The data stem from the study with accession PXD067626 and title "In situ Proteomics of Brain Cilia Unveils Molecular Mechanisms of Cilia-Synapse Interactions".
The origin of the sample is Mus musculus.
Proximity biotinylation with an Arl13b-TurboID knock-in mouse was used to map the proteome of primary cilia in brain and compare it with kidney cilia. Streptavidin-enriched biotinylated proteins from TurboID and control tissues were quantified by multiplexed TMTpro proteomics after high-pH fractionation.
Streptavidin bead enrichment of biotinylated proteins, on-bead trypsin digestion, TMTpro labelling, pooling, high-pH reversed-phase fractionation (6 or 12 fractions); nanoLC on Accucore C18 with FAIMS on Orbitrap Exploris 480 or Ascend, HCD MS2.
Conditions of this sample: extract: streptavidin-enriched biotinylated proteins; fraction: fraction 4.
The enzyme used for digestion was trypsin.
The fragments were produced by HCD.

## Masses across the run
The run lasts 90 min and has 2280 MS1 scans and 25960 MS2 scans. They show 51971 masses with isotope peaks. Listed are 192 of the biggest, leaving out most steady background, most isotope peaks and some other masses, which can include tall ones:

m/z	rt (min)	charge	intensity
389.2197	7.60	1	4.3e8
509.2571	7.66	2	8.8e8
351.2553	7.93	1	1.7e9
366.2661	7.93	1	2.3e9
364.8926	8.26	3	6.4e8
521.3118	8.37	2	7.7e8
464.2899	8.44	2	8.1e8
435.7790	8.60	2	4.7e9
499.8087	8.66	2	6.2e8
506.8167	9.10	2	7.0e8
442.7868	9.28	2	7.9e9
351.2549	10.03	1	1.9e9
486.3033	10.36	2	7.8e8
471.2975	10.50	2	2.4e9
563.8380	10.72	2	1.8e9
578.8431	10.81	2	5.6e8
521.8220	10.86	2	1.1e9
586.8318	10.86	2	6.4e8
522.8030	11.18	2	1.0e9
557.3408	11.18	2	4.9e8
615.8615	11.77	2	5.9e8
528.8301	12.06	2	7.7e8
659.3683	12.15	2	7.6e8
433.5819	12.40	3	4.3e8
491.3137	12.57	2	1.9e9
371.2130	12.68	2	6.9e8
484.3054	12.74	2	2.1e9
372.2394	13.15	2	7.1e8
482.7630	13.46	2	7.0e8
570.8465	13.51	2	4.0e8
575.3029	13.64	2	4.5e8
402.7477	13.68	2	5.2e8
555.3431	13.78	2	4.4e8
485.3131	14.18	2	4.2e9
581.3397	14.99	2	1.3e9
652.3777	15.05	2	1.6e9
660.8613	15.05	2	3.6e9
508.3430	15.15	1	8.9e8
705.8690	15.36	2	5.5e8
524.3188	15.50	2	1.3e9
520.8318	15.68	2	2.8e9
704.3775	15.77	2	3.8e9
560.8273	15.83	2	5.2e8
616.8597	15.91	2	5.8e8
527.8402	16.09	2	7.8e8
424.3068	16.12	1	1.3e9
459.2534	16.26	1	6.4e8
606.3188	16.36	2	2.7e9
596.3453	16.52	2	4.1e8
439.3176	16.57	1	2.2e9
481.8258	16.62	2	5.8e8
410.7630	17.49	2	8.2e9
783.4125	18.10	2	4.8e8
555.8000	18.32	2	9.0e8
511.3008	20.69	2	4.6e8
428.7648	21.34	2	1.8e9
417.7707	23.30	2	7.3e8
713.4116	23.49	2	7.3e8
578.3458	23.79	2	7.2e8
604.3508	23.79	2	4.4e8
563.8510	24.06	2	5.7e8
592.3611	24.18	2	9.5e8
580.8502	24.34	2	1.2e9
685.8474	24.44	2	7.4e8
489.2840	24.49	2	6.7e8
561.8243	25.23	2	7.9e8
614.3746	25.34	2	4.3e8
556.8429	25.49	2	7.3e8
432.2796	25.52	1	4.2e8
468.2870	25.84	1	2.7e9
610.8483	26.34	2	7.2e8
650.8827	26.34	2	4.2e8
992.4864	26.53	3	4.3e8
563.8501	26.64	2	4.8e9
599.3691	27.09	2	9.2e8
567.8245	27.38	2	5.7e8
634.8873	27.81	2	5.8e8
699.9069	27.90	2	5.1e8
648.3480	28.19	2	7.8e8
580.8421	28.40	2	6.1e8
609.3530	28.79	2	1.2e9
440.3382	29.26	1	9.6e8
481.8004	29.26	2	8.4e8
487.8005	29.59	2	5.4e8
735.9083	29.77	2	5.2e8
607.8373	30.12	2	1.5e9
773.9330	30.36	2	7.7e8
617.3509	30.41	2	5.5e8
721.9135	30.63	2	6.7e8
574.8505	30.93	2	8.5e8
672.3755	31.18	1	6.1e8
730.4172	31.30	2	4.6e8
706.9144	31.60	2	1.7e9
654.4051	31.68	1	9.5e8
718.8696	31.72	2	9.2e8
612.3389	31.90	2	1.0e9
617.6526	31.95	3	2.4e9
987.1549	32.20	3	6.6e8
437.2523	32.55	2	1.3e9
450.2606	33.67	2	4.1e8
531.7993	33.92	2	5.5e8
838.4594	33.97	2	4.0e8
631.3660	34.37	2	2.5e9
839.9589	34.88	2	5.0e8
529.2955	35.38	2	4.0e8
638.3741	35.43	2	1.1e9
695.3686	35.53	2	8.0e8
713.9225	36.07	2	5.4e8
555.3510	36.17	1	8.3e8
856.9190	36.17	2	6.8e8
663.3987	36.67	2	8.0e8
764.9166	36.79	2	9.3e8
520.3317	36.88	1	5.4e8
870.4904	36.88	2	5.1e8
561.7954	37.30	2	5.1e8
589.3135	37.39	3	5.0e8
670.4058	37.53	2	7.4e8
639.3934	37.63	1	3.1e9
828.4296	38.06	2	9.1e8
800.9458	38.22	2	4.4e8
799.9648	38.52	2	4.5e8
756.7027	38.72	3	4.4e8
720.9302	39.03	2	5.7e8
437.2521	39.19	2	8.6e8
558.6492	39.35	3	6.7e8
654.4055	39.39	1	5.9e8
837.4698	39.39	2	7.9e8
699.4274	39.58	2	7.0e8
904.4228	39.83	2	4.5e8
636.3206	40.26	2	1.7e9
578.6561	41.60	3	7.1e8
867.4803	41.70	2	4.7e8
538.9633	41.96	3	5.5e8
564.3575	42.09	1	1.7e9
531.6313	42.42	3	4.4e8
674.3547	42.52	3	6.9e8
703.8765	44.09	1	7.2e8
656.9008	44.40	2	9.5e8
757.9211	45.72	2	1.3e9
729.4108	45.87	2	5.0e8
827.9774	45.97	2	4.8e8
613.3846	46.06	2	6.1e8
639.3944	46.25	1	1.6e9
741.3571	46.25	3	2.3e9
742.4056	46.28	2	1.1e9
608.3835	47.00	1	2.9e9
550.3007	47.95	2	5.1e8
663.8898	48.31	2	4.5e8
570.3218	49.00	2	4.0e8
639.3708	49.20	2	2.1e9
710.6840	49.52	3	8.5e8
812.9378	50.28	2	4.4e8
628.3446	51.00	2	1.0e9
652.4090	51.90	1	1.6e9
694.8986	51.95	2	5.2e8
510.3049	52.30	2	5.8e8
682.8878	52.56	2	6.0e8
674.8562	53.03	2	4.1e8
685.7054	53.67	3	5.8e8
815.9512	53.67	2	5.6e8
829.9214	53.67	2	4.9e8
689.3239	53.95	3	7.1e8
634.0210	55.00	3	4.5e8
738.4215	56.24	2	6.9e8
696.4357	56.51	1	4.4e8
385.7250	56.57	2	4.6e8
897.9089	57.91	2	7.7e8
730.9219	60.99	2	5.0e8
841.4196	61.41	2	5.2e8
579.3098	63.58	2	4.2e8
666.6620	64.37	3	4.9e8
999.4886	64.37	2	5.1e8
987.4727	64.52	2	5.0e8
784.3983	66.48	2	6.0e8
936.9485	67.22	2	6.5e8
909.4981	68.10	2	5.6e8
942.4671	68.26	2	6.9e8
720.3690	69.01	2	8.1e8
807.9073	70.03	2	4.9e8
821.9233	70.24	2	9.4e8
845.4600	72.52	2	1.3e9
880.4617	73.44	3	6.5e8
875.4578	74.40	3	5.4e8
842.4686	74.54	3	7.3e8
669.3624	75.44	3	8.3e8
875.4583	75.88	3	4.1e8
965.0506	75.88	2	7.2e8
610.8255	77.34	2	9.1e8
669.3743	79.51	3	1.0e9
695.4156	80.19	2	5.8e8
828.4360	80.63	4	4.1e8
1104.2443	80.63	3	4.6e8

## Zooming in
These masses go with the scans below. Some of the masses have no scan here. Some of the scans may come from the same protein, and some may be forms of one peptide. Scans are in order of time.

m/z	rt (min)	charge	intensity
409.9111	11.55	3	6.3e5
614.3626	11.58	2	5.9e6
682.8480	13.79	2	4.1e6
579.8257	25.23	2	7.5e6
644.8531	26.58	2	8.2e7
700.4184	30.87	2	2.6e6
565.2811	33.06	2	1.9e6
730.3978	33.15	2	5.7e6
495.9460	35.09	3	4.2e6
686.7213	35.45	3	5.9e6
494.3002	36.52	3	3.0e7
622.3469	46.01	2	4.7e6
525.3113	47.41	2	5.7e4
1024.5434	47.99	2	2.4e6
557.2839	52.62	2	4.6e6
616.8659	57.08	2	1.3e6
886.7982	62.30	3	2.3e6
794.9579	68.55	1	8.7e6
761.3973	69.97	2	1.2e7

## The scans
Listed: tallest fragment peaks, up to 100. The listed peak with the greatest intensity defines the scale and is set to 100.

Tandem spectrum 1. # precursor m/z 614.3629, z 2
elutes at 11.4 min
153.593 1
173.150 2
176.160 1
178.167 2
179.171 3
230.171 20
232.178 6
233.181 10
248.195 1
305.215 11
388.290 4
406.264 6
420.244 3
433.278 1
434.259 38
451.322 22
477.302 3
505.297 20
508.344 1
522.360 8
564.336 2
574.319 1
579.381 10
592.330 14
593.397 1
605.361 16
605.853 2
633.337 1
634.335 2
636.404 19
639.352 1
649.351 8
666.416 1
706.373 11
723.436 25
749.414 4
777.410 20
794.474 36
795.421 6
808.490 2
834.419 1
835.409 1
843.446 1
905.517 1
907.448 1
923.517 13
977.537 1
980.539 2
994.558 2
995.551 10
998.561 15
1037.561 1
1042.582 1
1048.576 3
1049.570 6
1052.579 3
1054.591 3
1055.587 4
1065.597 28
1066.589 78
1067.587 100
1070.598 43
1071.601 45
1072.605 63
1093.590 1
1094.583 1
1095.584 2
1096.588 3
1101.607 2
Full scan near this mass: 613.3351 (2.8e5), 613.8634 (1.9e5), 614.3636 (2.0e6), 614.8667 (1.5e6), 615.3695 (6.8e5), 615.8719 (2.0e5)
Matches:
1. [TMTpro]-EASGGAK[TMTpro] - 99%
Explained peaks:
intact tag: 305.215
a(1): 406.264
b(1): 434.259
y(1): 451.322
a(2): 477.302
b(2): 505.297
y(2): 522.360
a(3): 564.336
b(3)-H2O: 574.319
y(3): 579.381
b(3): 592.330
p-H2O²⁺: 605.361
p-NH3²⁺: 605.853
y(4): 636.404
b(4): 649.351
b(5): 706.373
y(5): 723.436
a(6): 749.414
b(6): 777.410
y(6): 794.474

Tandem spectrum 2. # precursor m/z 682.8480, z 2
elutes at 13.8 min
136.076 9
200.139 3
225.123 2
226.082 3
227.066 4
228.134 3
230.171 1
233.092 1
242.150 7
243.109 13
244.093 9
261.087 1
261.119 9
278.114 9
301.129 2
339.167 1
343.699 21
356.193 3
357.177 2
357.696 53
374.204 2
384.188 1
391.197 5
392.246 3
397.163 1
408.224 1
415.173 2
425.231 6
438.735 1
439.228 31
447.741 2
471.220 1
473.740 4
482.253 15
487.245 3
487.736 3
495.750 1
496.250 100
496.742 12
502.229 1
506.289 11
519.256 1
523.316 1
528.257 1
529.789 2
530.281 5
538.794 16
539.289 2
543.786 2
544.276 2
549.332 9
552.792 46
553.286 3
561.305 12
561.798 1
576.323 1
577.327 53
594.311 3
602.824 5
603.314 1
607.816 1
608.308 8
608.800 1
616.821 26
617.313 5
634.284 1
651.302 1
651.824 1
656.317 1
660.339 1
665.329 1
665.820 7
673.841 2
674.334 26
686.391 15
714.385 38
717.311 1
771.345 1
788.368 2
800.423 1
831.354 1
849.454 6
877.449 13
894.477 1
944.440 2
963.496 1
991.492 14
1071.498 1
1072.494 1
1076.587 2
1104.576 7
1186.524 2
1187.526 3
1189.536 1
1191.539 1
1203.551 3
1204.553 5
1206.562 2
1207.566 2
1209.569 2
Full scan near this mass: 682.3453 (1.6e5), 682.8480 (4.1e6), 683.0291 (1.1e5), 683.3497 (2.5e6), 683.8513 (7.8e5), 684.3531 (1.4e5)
Matches:
1. [TMTpro]-SNAHYNLQN - 99%
Explained peaks:
Imm-Y: 136.076
int NL-CO: 200.139
int NL: 228.134
int LQ: 242.150
y(2)-H2O: 243.109
y(2)-NH3: 244.093
y(2): 261.119
int YN: 278.114
int HY: 301.129
y(3)-H2O: 356.193
y(3)-NH3: 357.177
b(4)²⁺: 357.696
y(3): 374.204
int YNL: 391.197
b(1): 392.246
int HYN: 415.173
b(5)²⁺: 439.228
y(4)-NH3: 471.220
b(6)-H2O²⁺: 487.245
b(6)-NH3²⁺: 487.736
b(6)²⁺: 496.250
b(2): 506.289
int YNLQ: 519.256
int HYNL: 528.257
b(7)-H2O²⁺: 543.786
b(7)-NH3²⁺: 544.276
a(3): 549.332
b(7)²⁺: 552.792
b(3): 577.327
b(8)-H2O²⁺: 607.816
b(8)-NH3²⁺: 608.308
b(8)²⁺: 616.821
y(5)-NH3: 634.284
p-H2O²⁺: 673.841
p-NH3²⁺: 674.334
a(4): 686.391
b(4): 714.385
y(6)-NH3: 771.345
y(6): 788.368
a(5): 849.454
b(5): 877.449
a(6): 963.496
b(6): 991.492
a(7): 1076.587
b(7): 1104.576

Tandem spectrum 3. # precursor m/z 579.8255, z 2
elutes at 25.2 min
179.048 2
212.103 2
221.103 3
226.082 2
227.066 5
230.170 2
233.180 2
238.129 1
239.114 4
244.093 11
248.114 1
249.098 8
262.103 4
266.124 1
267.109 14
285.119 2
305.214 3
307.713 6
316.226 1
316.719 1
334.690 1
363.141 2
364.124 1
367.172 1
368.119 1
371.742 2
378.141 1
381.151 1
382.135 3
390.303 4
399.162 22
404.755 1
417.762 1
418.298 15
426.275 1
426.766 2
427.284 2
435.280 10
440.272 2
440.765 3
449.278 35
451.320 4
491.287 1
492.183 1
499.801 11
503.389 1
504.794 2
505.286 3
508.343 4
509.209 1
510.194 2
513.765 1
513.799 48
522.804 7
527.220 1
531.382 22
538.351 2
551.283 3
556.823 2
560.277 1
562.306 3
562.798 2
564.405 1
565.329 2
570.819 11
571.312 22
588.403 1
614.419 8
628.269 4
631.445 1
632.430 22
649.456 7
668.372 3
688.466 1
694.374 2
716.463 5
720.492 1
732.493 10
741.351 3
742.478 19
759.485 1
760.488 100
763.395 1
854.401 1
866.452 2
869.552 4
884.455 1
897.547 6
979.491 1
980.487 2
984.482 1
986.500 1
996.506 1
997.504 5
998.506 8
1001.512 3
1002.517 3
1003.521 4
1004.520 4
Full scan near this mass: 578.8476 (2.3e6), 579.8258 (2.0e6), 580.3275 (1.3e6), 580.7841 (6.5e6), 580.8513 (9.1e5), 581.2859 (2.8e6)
Matches:
1. [TMTpro]-LLTQHEN - 99%
Explained peaks:
int QH-CO: 238.129
int HE-CO: 239.114
y(2)-H2O: 244.093
int HE-H2O: 249.098
y(2): 262.103
int QH: 266.124
int HE: 267.109
intact tag: 305.214
int TQH: 367.172
y(3)-H2O: 381.151
y(3)-NH3: 382.135
a(1): 390.303
y(3): 399.162
b(1): 418.298
b(5)-H2O²⁺: 440.272
b(5)-NH3²⁺: 440.765
b(5)²⁺: 449.278
a(2): 503.389
b(6)-H2O²⁺: 504.794
b(6)-NH3²⁺: 505.286
y(4)-H2O: 509.209
y(4)-NH3: 510.194
b(6)²⁺: 513.799
y(4): 527.220
b(2): 531.382
p-H2O²⁺: 570.819
p-NH3²⁺: 571.312
b(3)-H2O: 614.419
y(5): 628.269
b(3): 632.430
a(4): 732.493
y(6): 741.351
b(4)-H2O: 742.478
b(4): 760.488
a(5): 869.552
b(5): 897.547

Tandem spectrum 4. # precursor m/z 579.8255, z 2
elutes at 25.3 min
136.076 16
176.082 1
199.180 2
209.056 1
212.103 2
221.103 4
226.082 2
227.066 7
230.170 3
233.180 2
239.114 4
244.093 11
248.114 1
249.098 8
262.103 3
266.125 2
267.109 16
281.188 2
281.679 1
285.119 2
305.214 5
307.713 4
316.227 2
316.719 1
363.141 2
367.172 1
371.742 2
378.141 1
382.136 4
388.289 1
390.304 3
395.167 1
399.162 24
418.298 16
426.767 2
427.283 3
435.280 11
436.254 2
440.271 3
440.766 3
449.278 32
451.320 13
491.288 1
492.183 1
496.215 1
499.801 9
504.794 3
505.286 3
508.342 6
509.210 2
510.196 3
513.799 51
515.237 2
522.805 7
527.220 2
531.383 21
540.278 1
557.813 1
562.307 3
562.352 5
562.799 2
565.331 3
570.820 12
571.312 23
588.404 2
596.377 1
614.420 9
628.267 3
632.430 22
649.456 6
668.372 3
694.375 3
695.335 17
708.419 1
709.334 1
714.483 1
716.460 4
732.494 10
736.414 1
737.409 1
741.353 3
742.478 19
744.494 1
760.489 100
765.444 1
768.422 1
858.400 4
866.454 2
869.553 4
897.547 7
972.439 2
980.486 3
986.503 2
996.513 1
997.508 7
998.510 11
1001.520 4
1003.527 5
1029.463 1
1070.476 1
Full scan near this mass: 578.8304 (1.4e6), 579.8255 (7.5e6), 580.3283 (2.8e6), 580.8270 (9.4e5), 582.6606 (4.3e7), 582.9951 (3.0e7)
Same precursor as scan 3 and at about the same time. The peaks in common include that scan's b(5), b(5)²⁺, b(6)²⁺, y(2), y(3), y(4), y(5) and y(6).
Matches:
1. [TMTpro]-LLTQHEN - 99%
Explained peaks:
int HE-CO: 239.114
y(2)-H2O: 244.093
int HE-H2O: 249.098
y(2): 262.103
int QH: 266.125
int HE: 267.109
intact tag: 305.214
int TQH: 367.172
y(3)-NH3: 382.136
a(1): 390.304
int QHE: 395.167
y(3): 399.162
b(1): 418.298
b(5)-H2O²⁺: 440.271
b(5)-NH3²⁺: 440.766
b(5)²⁺: 449.278
int TQHE: 496.215
b(6)-H2O²⁺: 504.794
b(6)-NH3²⁺: 505.286
y(4)-H2O: 509.210
y(4)-NH3: 510.196
b(6)²⁺: 513.799
y(4): 527.220
b(2): 531.383
p-H2O²⁺: 570.820
p-NH3²⁺: 571.312
b(3)-H2O: 614.420
y(5): 628.267
b(3): 632.430
a(4): 732.494
y(6): 741.353
b(4)-H2O: 742.478
b(4): 760.489
a(5): 869.553
b(5): 897.547

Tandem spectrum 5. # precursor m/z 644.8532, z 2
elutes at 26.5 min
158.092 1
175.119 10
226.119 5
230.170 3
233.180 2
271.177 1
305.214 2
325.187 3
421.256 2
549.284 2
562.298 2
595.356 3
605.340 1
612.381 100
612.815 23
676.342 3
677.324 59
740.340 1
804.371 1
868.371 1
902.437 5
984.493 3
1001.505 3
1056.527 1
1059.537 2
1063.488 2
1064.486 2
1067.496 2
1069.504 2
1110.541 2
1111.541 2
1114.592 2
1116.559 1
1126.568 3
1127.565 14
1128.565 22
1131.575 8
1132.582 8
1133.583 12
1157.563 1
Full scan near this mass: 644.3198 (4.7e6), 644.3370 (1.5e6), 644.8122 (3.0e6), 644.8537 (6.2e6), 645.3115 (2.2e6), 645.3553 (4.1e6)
Matches:
1. [TMTpro]-PC[Carbamidomethyl]DPQVIR - 98%
Explained peaks:
y(1)-NH3: 158.092
y(1): 175.119
int PQ: 226.119
y(2)-NH3: 271.177
intact tag: 305.214
int PQV: 325.187
b(2): 562.298
y(5)-NH3: 595.356
y(5): 612.381
b(3): 677.324
b(5): 902.437
b(6): 1001.505
b(7): 1114.592

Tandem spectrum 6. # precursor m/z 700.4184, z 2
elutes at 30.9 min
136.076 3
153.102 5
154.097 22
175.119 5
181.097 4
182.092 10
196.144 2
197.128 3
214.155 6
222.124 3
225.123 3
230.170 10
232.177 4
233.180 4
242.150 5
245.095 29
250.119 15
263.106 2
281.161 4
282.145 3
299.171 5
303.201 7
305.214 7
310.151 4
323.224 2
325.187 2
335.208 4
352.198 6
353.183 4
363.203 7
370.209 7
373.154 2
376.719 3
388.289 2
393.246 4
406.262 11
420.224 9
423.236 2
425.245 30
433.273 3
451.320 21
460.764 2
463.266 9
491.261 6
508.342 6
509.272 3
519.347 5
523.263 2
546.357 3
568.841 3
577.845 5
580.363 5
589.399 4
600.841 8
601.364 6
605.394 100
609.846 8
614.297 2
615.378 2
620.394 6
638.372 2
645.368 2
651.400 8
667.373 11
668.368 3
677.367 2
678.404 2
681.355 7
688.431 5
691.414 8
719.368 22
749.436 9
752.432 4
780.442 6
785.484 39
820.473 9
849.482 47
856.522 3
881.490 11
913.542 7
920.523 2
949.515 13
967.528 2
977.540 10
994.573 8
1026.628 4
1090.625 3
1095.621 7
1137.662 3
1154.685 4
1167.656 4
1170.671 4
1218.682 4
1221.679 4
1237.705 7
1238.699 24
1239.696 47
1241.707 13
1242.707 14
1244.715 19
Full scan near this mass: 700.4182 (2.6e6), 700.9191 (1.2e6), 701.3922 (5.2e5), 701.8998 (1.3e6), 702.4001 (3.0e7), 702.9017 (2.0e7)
Matches:
1. [TMTpro]-TLTEAEK[TMTpro] - 80%
Explained peaks:
intact tag: 305.214
b(1): 406.262
y(1): 451.320
b(2): 519.347
y(2): 580.363
b(3): 620.394
y(3): 651.400
p-H2O²⁺: 691.414
b(4): 749.436
y(4): 780.442
b(5): 820.473
y(5): 881.490
b(6): 949.515
y(6)-NH3: 977.540
y(6): 994.573

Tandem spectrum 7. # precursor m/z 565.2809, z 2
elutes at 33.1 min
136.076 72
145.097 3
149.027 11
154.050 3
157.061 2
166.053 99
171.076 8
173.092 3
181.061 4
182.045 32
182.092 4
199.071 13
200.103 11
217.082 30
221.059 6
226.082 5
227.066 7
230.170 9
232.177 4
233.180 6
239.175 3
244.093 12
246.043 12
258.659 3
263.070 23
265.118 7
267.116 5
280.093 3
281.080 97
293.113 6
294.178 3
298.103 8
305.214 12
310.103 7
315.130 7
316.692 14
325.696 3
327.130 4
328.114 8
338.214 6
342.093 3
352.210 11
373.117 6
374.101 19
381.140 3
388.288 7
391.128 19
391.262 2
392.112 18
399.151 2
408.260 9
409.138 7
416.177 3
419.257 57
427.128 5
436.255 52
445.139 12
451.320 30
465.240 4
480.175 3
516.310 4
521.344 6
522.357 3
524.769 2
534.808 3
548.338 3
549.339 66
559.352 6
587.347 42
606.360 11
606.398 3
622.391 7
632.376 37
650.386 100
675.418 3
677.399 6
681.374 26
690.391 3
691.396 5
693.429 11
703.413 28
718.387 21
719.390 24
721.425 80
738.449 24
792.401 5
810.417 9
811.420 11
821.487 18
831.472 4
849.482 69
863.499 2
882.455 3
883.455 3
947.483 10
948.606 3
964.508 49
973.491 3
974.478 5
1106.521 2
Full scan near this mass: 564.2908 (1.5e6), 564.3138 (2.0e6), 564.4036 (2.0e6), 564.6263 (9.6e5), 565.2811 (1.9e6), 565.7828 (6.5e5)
Matches:
1. [TMTpro]-MLTAQDM[Oxidation] - 99%
Explained peaks:
int TA-CO: 145.097
y(1): 166.053
int TA: 173.092
int AQ: 200.103
y(2)-CH4SO: 217.082
int QD: 244.093
y(2)-H2O: 263.070
y(2): 281.080
intact tag: 305.214
int AQD: 315.130
y(3)-H2O: 391.128
y(3)-NH3: 392.112
a(1): 408.260
y(3): 409.138
y(4)-CH4SO: 416.177
b(1): 436.255
y(4): 480.175
a(2): 521.344
b(2): 549.339
a(3): 622.391
b(3)-H2O: 632.376
b(3): 650.386
a(4): 693.429
b(4)-H2O: 703.413
b(4): 721.425
a(5): 821.487
b(5)-H2O: 831.472
b(5): 849.482
b(6)-NH3: 947.483
b(6): 964.508

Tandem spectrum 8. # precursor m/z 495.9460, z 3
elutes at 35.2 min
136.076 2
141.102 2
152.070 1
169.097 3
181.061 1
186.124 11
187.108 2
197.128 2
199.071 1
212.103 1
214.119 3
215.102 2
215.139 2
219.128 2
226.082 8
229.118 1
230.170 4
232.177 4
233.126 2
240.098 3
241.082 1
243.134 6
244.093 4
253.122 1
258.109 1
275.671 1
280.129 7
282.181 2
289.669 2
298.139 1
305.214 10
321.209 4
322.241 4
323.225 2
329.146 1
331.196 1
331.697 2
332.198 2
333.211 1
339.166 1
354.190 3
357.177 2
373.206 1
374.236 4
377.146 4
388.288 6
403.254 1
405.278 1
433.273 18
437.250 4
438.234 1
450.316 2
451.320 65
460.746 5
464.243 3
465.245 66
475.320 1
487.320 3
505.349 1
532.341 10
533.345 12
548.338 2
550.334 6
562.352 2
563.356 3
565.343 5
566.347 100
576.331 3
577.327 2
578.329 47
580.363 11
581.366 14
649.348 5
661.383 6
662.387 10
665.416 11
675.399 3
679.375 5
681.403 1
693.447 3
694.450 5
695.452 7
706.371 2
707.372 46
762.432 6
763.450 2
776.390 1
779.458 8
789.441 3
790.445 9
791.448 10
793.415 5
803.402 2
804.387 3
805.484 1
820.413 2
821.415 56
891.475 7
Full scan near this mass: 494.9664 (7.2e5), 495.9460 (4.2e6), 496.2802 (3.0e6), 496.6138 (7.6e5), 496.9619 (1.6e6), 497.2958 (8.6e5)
Matches:
1. [TMTpro]-C[Carbamidomethyl]LENVDK[TMTpro] - 99%
Explained peaks:
int NV-CO: 186.124
int VD-CO: 187.108
int NV: 214.119
int VD: 215.102
int LE-CO: 215.139
int EN-H2O: 226.082
int LE: 243.134
int EN: 244.093
intact tag: 305.214
int NVD: 329.146
y(3)²⁺: 333.211
int LEN-H2O: 339.166
int LEN: 357.177
a(1): 437.250
y(1): 451.320
b(1): 465.245
y(2)-H2O: 548.338
a(2): 550.334
y(2): 566.347
b(2): 578.329
y(3): 665.416
a(3): 679.375
b(3): 707.372
y(4)-NH3: 762.432
y(4): 779.458
a(4): 793.415
b(4)-H2O: 803.402
b(4)-NH3: 804.387
b(4): 821.415
y(5)-NH3: 891.475

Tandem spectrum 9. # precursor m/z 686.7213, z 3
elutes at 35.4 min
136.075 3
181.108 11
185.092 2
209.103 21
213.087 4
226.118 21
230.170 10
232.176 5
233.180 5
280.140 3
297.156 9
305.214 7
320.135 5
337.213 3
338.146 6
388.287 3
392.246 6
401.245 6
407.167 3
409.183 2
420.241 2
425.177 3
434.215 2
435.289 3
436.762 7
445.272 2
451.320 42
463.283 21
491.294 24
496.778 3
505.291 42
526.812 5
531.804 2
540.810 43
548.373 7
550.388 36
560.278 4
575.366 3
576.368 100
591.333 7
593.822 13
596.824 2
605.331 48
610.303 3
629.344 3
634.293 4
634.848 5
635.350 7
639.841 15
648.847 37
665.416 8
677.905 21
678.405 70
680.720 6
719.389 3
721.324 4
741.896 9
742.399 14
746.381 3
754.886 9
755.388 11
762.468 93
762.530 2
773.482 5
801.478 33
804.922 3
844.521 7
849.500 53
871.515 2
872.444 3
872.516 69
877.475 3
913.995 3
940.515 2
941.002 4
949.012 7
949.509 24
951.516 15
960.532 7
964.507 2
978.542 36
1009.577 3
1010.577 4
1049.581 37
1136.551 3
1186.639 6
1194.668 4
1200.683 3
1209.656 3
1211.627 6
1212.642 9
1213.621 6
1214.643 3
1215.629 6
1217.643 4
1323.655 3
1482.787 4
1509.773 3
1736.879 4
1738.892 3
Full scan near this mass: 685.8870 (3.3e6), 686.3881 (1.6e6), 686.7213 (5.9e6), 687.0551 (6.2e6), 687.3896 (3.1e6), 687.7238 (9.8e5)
Matches:
1. [TMTpro]-SALPQAHAESPDVK[TMTpro] - 99%
Explained peaks:
int AH-CO: 181.108
int SP: 185.092
int AH: 209.103
int PD: 213.087
int PQ: 226.118
int AHA: 280.140
int PQA: 297.156
intact tag: 305.214
int HAE-H2O: 320.135
int HAE: 338.146
b(1): 392.246
int AHAE: 409.183
int HAES: 425.177
int PQAH: 434.215
a(2): 435.289
b(2)-H2O: 445.272
y(1): 451.320
b(2): 463.283
b(7)-NH3²⁺: 496.778
b(7)²⁺: 505.291
b(8)-H2O²⁺: 531.804
b(8)²⁺: 540.810
a(3): 548.373
y(2): 550.388
b(3): 576.368
y(8)²⁺: 593.822
b(9)²⁺: 605.331
y(9)²⁺: 629.344
int PQAHAE: 634.293
b(10)-H2O²⁺: 639.841
b(10)²⁺: 648.847
y(3): 665.416
p-H2O³⁺: 680.720
y(11)²⁺: 741.896
y(11)²⁺ M+1: 742.399
b(12)²⁺: 754.886
b(12)²⁺ M+1: 755.388
y(4): 762.468
a(5): 773.482
b(5): 801.478
a(6): 844.521
y(5): 849.500
b(6): 872.516
y(6)-H2O: 960.532
y(6): 978.542
b(7): 1009.577
b(7) M+1: 1010.577
y(7): 1049.581
y(8): 1186.639
b(9): 1209.656
y(11): 1482.787

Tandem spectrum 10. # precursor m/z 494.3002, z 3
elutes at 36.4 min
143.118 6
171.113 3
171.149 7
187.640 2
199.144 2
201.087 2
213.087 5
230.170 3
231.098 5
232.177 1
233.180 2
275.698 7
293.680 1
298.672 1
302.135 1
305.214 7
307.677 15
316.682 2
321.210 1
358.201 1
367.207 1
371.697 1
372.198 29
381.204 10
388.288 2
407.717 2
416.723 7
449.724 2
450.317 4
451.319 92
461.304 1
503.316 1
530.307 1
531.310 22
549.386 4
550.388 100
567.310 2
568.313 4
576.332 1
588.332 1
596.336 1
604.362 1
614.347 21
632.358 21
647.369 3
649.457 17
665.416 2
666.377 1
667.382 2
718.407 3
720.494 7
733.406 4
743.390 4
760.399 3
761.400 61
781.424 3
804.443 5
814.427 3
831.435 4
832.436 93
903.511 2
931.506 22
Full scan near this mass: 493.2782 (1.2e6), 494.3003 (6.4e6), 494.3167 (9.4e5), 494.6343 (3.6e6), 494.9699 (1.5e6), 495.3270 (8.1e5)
Matches:
1. [TMTpro]-PETEAVVK[TMTpro] - 99%
Explained peaks:
int AV-CO: 143.118
int AV: 171.113
int VV-CO: 171.149
int VV: 199.144
int EA: 201.087
int ET-H2O: 213.087
int ET: 231.098
y(2)²⁺: 275.698
int TEA: 302.135
intact tag: 305.214
y(1): 451.319
a(2): 503.316
b(2): 531.310
y(2): 550.388
a(3): 604.362
b(3)-H2O: 614.347
b(3): 632.358
y(3): 649.457
y(4): 720.494
a(4): 733.406
b(4)-H2O: 743.390
b(4): 761.400
a(5): 804.443
b(5)-H2O: 814.427
b(5): 832.436
a(6): 903.511
b(6): 931.506

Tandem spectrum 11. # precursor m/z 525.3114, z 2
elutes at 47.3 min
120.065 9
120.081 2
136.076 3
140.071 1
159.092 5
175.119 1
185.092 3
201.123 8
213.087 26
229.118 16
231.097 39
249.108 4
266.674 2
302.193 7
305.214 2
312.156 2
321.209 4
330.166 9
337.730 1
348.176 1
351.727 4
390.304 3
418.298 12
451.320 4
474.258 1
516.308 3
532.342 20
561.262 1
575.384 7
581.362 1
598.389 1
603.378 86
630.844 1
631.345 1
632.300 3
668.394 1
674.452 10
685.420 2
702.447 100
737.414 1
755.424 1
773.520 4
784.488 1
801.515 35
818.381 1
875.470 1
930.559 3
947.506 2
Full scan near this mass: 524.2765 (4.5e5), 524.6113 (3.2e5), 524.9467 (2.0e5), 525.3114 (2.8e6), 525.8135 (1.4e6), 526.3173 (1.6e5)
Matches:
1. [TMTpro]-INAVVET - 99%
Explained peaks:
y(1): 120.065
int VE-CO: 201.123
int VE: 229.118
y(2)-H2O: 231.097
y(2): 249.108
intact tag: 305.214
y(3)-H2O: 330.166
y(3): 348.176
a(1): 390.304
b(1): 418.298
p-H2O²⁺: 516.308
b(2): 532.342
a(3): 575.384
b(3): 603.378
a(4): 674.452
b(4)-NH3: 685.420
b(4): 702.447
a(5): 773.520
b(5)-NH3: 784.488
b(5): 801.515
b(6): 930.559

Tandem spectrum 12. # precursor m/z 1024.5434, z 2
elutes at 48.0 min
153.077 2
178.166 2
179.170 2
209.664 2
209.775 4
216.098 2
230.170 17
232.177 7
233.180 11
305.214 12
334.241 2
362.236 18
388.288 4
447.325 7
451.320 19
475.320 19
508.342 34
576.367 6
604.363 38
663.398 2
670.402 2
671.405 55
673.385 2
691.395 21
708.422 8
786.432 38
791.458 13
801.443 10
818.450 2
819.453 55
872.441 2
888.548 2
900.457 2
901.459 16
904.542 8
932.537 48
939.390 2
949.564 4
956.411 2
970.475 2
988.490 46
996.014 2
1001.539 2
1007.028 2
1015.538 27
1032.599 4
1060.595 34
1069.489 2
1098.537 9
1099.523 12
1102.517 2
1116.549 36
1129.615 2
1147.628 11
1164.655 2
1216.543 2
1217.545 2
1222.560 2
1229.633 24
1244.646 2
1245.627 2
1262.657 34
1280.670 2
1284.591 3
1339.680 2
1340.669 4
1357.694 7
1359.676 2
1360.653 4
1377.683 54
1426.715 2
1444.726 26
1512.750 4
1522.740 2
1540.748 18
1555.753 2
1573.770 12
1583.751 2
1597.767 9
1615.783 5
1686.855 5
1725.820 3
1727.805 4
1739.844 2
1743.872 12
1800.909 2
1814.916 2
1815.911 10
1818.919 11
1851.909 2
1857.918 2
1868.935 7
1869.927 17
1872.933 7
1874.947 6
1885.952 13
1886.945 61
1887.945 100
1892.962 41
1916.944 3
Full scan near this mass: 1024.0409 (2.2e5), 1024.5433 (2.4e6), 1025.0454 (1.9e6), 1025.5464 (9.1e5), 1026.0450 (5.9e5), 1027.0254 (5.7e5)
Matches:
1. [TMTpro]-GLESQIQSDDYGK[TMTpro] - 99%
Explained peaks:
int SQ: 216.098
intact tag: 305.214
a(1): 334.241
b(1): 362.236
a(2): 447.325
y(1): 451.320
b(2): 475.320
y(2): 508.342
a(3): 576.367
b(3): 604.363
a(4): 663.398
y(3): 671.405
b(4)-H2O: 673.385
b(4): 691.395
y(4): 786.432
a(5): 791.458
b(5)-H2O: 801.443
b(5): 819.453
y(5): 901.459
a(6): 904.542
b(6): 932.537
y(6)-H2O: 970.475
y(6): 988.490
p-H2O²⁺: 1015.538
a(7): 1032.599
b(7): 1060.595
y(7)-H2O: 1098.537
y(7)-NH3: 1099.523
y(7): 1116.549
b(8)-H2O: 1129.615
b(8): 1147.628
y(8): 1229.633
b(9)-H2O: 1244.646
b(9)-NH3: 1245.627
b(9): 1262.657
y(9)-H2O: 1339.680
y(9)-NH3: 1340.669
y(9): 1357.694
b(10)-H2O: 1359.676
b(10)-NH3: 1360.653
b(10): 1377.683
y(10)-H2O: 1426.715
y(10): 1444.726
a(11): 1512.750
b(11)-H2O: 1522.740
b(11): 1540.748
y(11)-H2O: 1555.753
y(11): 1573.770
b(12): 1597.767
y(12): 1686.855

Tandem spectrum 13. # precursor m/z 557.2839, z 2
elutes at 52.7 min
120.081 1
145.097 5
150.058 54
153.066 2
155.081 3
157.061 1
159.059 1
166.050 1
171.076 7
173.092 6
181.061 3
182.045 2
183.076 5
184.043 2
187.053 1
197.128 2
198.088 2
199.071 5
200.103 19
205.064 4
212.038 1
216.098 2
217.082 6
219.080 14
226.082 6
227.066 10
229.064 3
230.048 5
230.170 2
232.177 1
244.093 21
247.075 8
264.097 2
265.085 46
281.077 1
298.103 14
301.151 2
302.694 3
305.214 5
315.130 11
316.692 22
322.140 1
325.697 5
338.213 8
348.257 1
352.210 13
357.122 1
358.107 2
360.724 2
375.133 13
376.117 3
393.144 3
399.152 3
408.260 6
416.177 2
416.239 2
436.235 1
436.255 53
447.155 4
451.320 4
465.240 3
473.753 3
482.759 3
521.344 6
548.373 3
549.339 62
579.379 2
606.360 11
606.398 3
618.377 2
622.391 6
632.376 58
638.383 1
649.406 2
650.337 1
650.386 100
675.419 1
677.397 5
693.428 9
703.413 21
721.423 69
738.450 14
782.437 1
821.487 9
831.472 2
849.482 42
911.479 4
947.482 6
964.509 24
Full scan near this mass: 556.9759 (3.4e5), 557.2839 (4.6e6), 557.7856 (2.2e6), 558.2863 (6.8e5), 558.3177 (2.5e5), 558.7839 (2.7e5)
Relative to scan 7, this peptide measures about 15.99 Da lighter. Shared peaks include that scan's b(1), b(2), b(3), b(4), b(5) and b(6). Shifted by that mass: that scan's y(1) to 150.058, y(2) to 265.085, y(3) to 393.144.
Matches:
1. [TMTpro]-MLTAQDM - 99%
Explained peaks:
int TA-CO: 145.097
y(1): 150.058
int TA-H2O: 155.081
int TA: 173.092
int AQ: 200.103
int QD-CO: 216.098
int QD: 244.093
y(2)-H2O: 247.075
y(2): 265.085
int TAQ: 301.151
intact tag: 305.214
int AQD: 315.130
y(3)-H2O: 375.133
y(3)-NH3: 376.117
y(3): 393.144
a(1): 408.260
int TAQD: 416.177
b(1): 436.255
y(4)-NH3: 447.155
a(2): 521.344
b(2): 549.339
a(3): 622.391
b(3)-H2O: 632.376
b(3): 650.386
a(4): 693.428
b(4)-H2O: 703.413
b(4): 721.423
a(5): 821.487
b(5)-H2O: 831.472
b(5): 849.482
b(6)-NH3: 947.482
b(6): 964.509

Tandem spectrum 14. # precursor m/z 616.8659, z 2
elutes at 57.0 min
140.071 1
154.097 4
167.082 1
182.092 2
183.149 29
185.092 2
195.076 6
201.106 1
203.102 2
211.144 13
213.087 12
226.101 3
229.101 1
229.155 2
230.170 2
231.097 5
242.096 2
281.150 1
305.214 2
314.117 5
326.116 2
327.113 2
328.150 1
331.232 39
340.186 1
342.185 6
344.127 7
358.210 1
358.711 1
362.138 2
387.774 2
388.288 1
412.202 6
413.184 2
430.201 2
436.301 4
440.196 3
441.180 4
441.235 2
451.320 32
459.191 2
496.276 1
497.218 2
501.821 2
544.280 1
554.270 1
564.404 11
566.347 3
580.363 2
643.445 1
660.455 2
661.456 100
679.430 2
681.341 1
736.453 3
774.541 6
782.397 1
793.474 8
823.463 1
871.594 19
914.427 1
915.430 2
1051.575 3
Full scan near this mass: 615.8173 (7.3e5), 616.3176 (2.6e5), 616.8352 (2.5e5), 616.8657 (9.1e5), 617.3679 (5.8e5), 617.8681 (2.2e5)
Matches:
1. ETMPLPLK[TMTpro] - 99%
Explained peaks:
int PL-CO: 183.149
int MP-CO: 201.106
a(2): 203.102
int PL: 211.144
b(2)-H2O: 213.087
int MP: 229.101
b(2): 231.097
intact tag: 305.214
int MPL: 342.185
b(3)-H2O: 344.127
b(3): 362.138
y(4)²⁺: 387.774
y(5)²⁺: 436.301
b(4)-H2O: 441.180
y(1): 451.320
b(4): 459.191
y(6)²⁺: 501.821
b(5)-H2O: 554.270
y(2): 564.404
y(3)-H2O: 643.445
y(3): 661.456
y(4): 774.541
y(5): 871.594

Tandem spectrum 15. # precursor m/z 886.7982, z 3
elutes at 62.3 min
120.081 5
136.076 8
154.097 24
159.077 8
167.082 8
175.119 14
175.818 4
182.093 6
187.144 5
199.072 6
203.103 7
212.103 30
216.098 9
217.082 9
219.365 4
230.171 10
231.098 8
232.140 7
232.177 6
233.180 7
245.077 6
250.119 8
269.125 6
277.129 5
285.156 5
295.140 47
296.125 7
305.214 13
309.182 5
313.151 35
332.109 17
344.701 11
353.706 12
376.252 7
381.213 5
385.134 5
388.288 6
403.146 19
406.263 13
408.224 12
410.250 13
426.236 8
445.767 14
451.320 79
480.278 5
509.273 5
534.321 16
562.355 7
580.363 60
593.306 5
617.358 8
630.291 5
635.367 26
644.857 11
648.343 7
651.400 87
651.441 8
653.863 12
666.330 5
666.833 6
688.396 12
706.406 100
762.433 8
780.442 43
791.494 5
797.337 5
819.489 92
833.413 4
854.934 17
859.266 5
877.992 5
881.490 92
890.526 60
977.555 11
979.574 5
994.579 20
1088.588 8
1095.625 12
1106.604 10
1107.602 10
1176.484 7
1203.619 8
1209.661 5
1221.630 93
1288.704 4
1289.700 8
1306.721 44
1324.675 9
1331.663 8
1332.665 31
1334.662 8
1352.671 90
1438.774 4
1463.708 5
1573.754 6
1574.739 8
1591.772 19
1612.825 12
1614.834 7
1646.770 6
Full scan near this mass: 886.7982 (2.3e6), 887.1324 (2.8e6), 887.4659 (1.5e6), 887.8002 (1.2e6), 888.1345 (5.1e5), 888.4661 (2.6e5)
Matches:
1. [TMTpro]-TQTAIASEDMPNTLTEAEK[TMTpro] - 99%
Explained peaks:
int AS: 159.077
int SE-H2O: 199.072
int TE-CO: 203.103
int PN: 212.103
int NT: 216.098
int SE: 217.082
int TE: 231.098
int ED: 245.077
int PNT-H2O: 295.140
intact tag: 305.214
int PNT: 313.151
int SED: 332.109
int ASED: 403.146
b(1): 406.263
int PNTL: 426.236
y(1): 451.320
b(2): 534.321
y(2)-H2O: 562.355
y(2): 580.363
b(3)-H2O: 617.358
b(3): 635.367
y(9)-H2O²⁺: 644.857
y(3): 651.400
y(9)²⁺: 653.863
b(4)-H2O: 688.396
b(4): 706.406
y(4)-H2O: 762.433
y(4): 780.442
a(5): 791.494
b(5): 819.489
y(5): 881.490
b(6): 890.526
b(7): 977.555
y(6): 994.579
b(8)-H2O: 1088.588
y(7): 1095.625
b(8): 1106.604
b(8) M+1: 1107.602
b(9)-H2O: 1203.619
y(8): 1209.661
b(9): 1221.630
y(9)-H2O: 1288.704
y(9)-NH3: 1289.700
y(9): 1306.721
a(10): 1324.675
b(10)-H2O: 1334.662
b(10): 1352.671

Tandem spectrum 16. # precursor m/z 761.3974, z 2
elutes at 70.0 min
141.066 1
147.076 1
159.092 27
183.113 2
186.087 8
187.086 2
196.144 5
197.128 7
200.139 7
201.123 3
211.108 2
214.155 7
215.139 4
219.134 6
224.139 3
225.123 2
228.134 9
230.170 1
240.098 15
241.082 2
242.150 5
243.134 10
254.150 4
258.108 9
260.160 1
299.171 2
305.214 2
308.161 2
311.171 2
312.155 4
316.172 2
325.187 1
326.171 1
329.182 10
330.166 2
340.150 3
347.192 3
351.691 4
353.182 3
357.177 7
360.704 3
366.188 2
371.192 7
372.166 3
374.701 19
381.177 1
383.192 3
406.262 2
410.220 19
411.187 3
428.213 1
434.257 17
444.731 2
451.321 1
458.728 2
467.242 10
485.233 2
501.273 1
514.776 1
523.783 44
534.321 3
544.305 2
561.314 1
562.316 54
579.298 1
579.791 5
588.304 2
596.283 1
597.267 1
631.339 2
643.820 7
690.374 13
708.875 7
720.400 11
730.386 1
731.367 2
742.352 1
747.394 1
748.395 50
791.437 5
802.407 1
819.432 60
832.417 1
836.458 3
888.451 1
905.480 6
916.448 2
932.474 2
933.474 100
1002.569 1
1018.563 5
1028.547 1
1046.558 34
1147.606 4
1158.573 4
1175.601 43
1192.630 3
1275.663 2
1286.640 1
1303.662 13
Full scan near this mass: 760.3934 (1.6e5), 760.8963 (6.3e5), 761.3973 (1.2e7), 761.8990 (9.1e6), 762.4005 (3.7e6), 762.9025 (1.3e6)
Matches:
1. [TMTpro]-EQWANLEQLS - 99%
Explained peaks:
Imm-W: 159.092
int AN: 186.087
int NL-CO: 200.139
y(2)-H2O: 201.123
int QL-CO: 214.155
int LE-CO: 215.139
y(2): 219.134
int LE-H2O: 225.123
int NL: 228.134
int EQ-H2O: 240.098
int QL: 242.150
int LE: 243.134
int EQ: 258.108
int ANL: 299.171
intact tag: 305.214
y(3)-H2O: 329.182
y(3)-NH3: 330.166
y(3): 347.192
int LEQ-H2O: 353.182
int NLE: 357.177
int LEQ: 371.192
int WAN: 372.166
a(1): 406.262
int ANLE: 428.213
b(1): 434.257
int NLEQ: 485.233
a(2): 534.321
b(2)-H2O: 544.305
b(2): 562.316
a(3): 720.400
b(3)-H2O: 730.386
b(3)-NH3: 731.367
b(3): 748.395
a(4): 791.437
b(4)-NH3: 802.407
b(4): 819.432
a(5): 905.480
b(5)-NH3: 916.448
b(5): 933.474
a(6): 1018.563
b(6)-H2O: 1028.547
b(6): 1046.558
a(7): 1147.606
b(7)-NH3: 1158.573
b(7): 1175.601
a(8): 1275.663
b(8)-NH3: 1286.640
b(8): 1303.662

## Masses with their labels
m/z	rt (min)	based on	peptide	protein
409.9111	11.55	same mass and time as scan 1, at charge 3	[TMTpro]-EASGGAK[TMTpro]	Rgs7bp
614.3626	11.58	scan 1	[TMTpro]-EASGGAK[TMTpro]	Rgs7bp
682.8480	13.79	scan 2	[TMTpro]-SNAHYNLQN	Sptbn1
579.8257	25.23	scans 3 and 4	[TMTpro]-LLTQHEN	Sptbn1
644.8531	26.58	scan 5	[TMTpro]-PC[Carbamidomethyl]DPQVIR	Sptbn1
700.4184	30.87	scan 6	[TMTpro]-TLTEAEK[TMTpro] (uncertain)	Sptbn1, if the peptide is right
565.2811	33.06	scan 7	[TMTpro]-MLTAQDM[Oxidation]	Sptbn1
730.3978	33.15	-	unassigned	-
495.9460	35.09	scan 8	[TMTpro]-C[Carbamidomethyl]LENVDK[TMTpro]	Sptbn1 (or a close relative)
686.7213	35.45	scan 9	[TMTpro]-SALPQAHAESPDVK[TMTpro]	Sptbn1
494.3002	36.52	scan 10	[TMTpro]-PETEAVVK[TMTpro]	Sptbn1
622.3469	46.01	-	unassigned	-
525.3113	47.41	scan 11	[TMTpro]-INAVVET	Sptbn1
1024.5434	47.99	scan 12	[TMTpro]-GLESQIQSDDYGK[TMTpro]	Sptbn1
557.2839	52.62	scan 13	[TMTpro]-MLTAQDM	Sptbn1
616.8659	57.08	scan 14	ETMPLPLK[TMTpro]	Rgs7bp
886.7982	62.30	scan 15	[TMTpro]-TQTAIASEDMPNTLTEAEK[TMTpro]	Sptbn1
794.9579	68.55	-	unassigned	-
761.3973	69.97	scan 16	[TMTpro]-EQWANLEQLS	Sptbn1

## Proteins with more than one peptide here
- Scans 1 and 14: 2 peptides of Regulator of G-protein signaling 7-binding protein (Rgs7bp, Q8BQP9). These scans cover residues 157-163 and 218-225 of its 257 residues.
- Scans 2, 3, 4, 5, 7, 8, 9, 10, 11, 12, 13, 15 and 16: 11 peptides of Spectrin beta chain, non-erythrocytic 1 (Sptbn1, Q62261). These scans cover residues 112-118, 228-236, 603-610, 724-733, 808-821, 1081-1106, 1225-1231, 1295-1301, 1345-1352 and 1398-1410 of its 2363 residues. 1 of the peptides could also come from a close relative. Scan 6 may belong here too.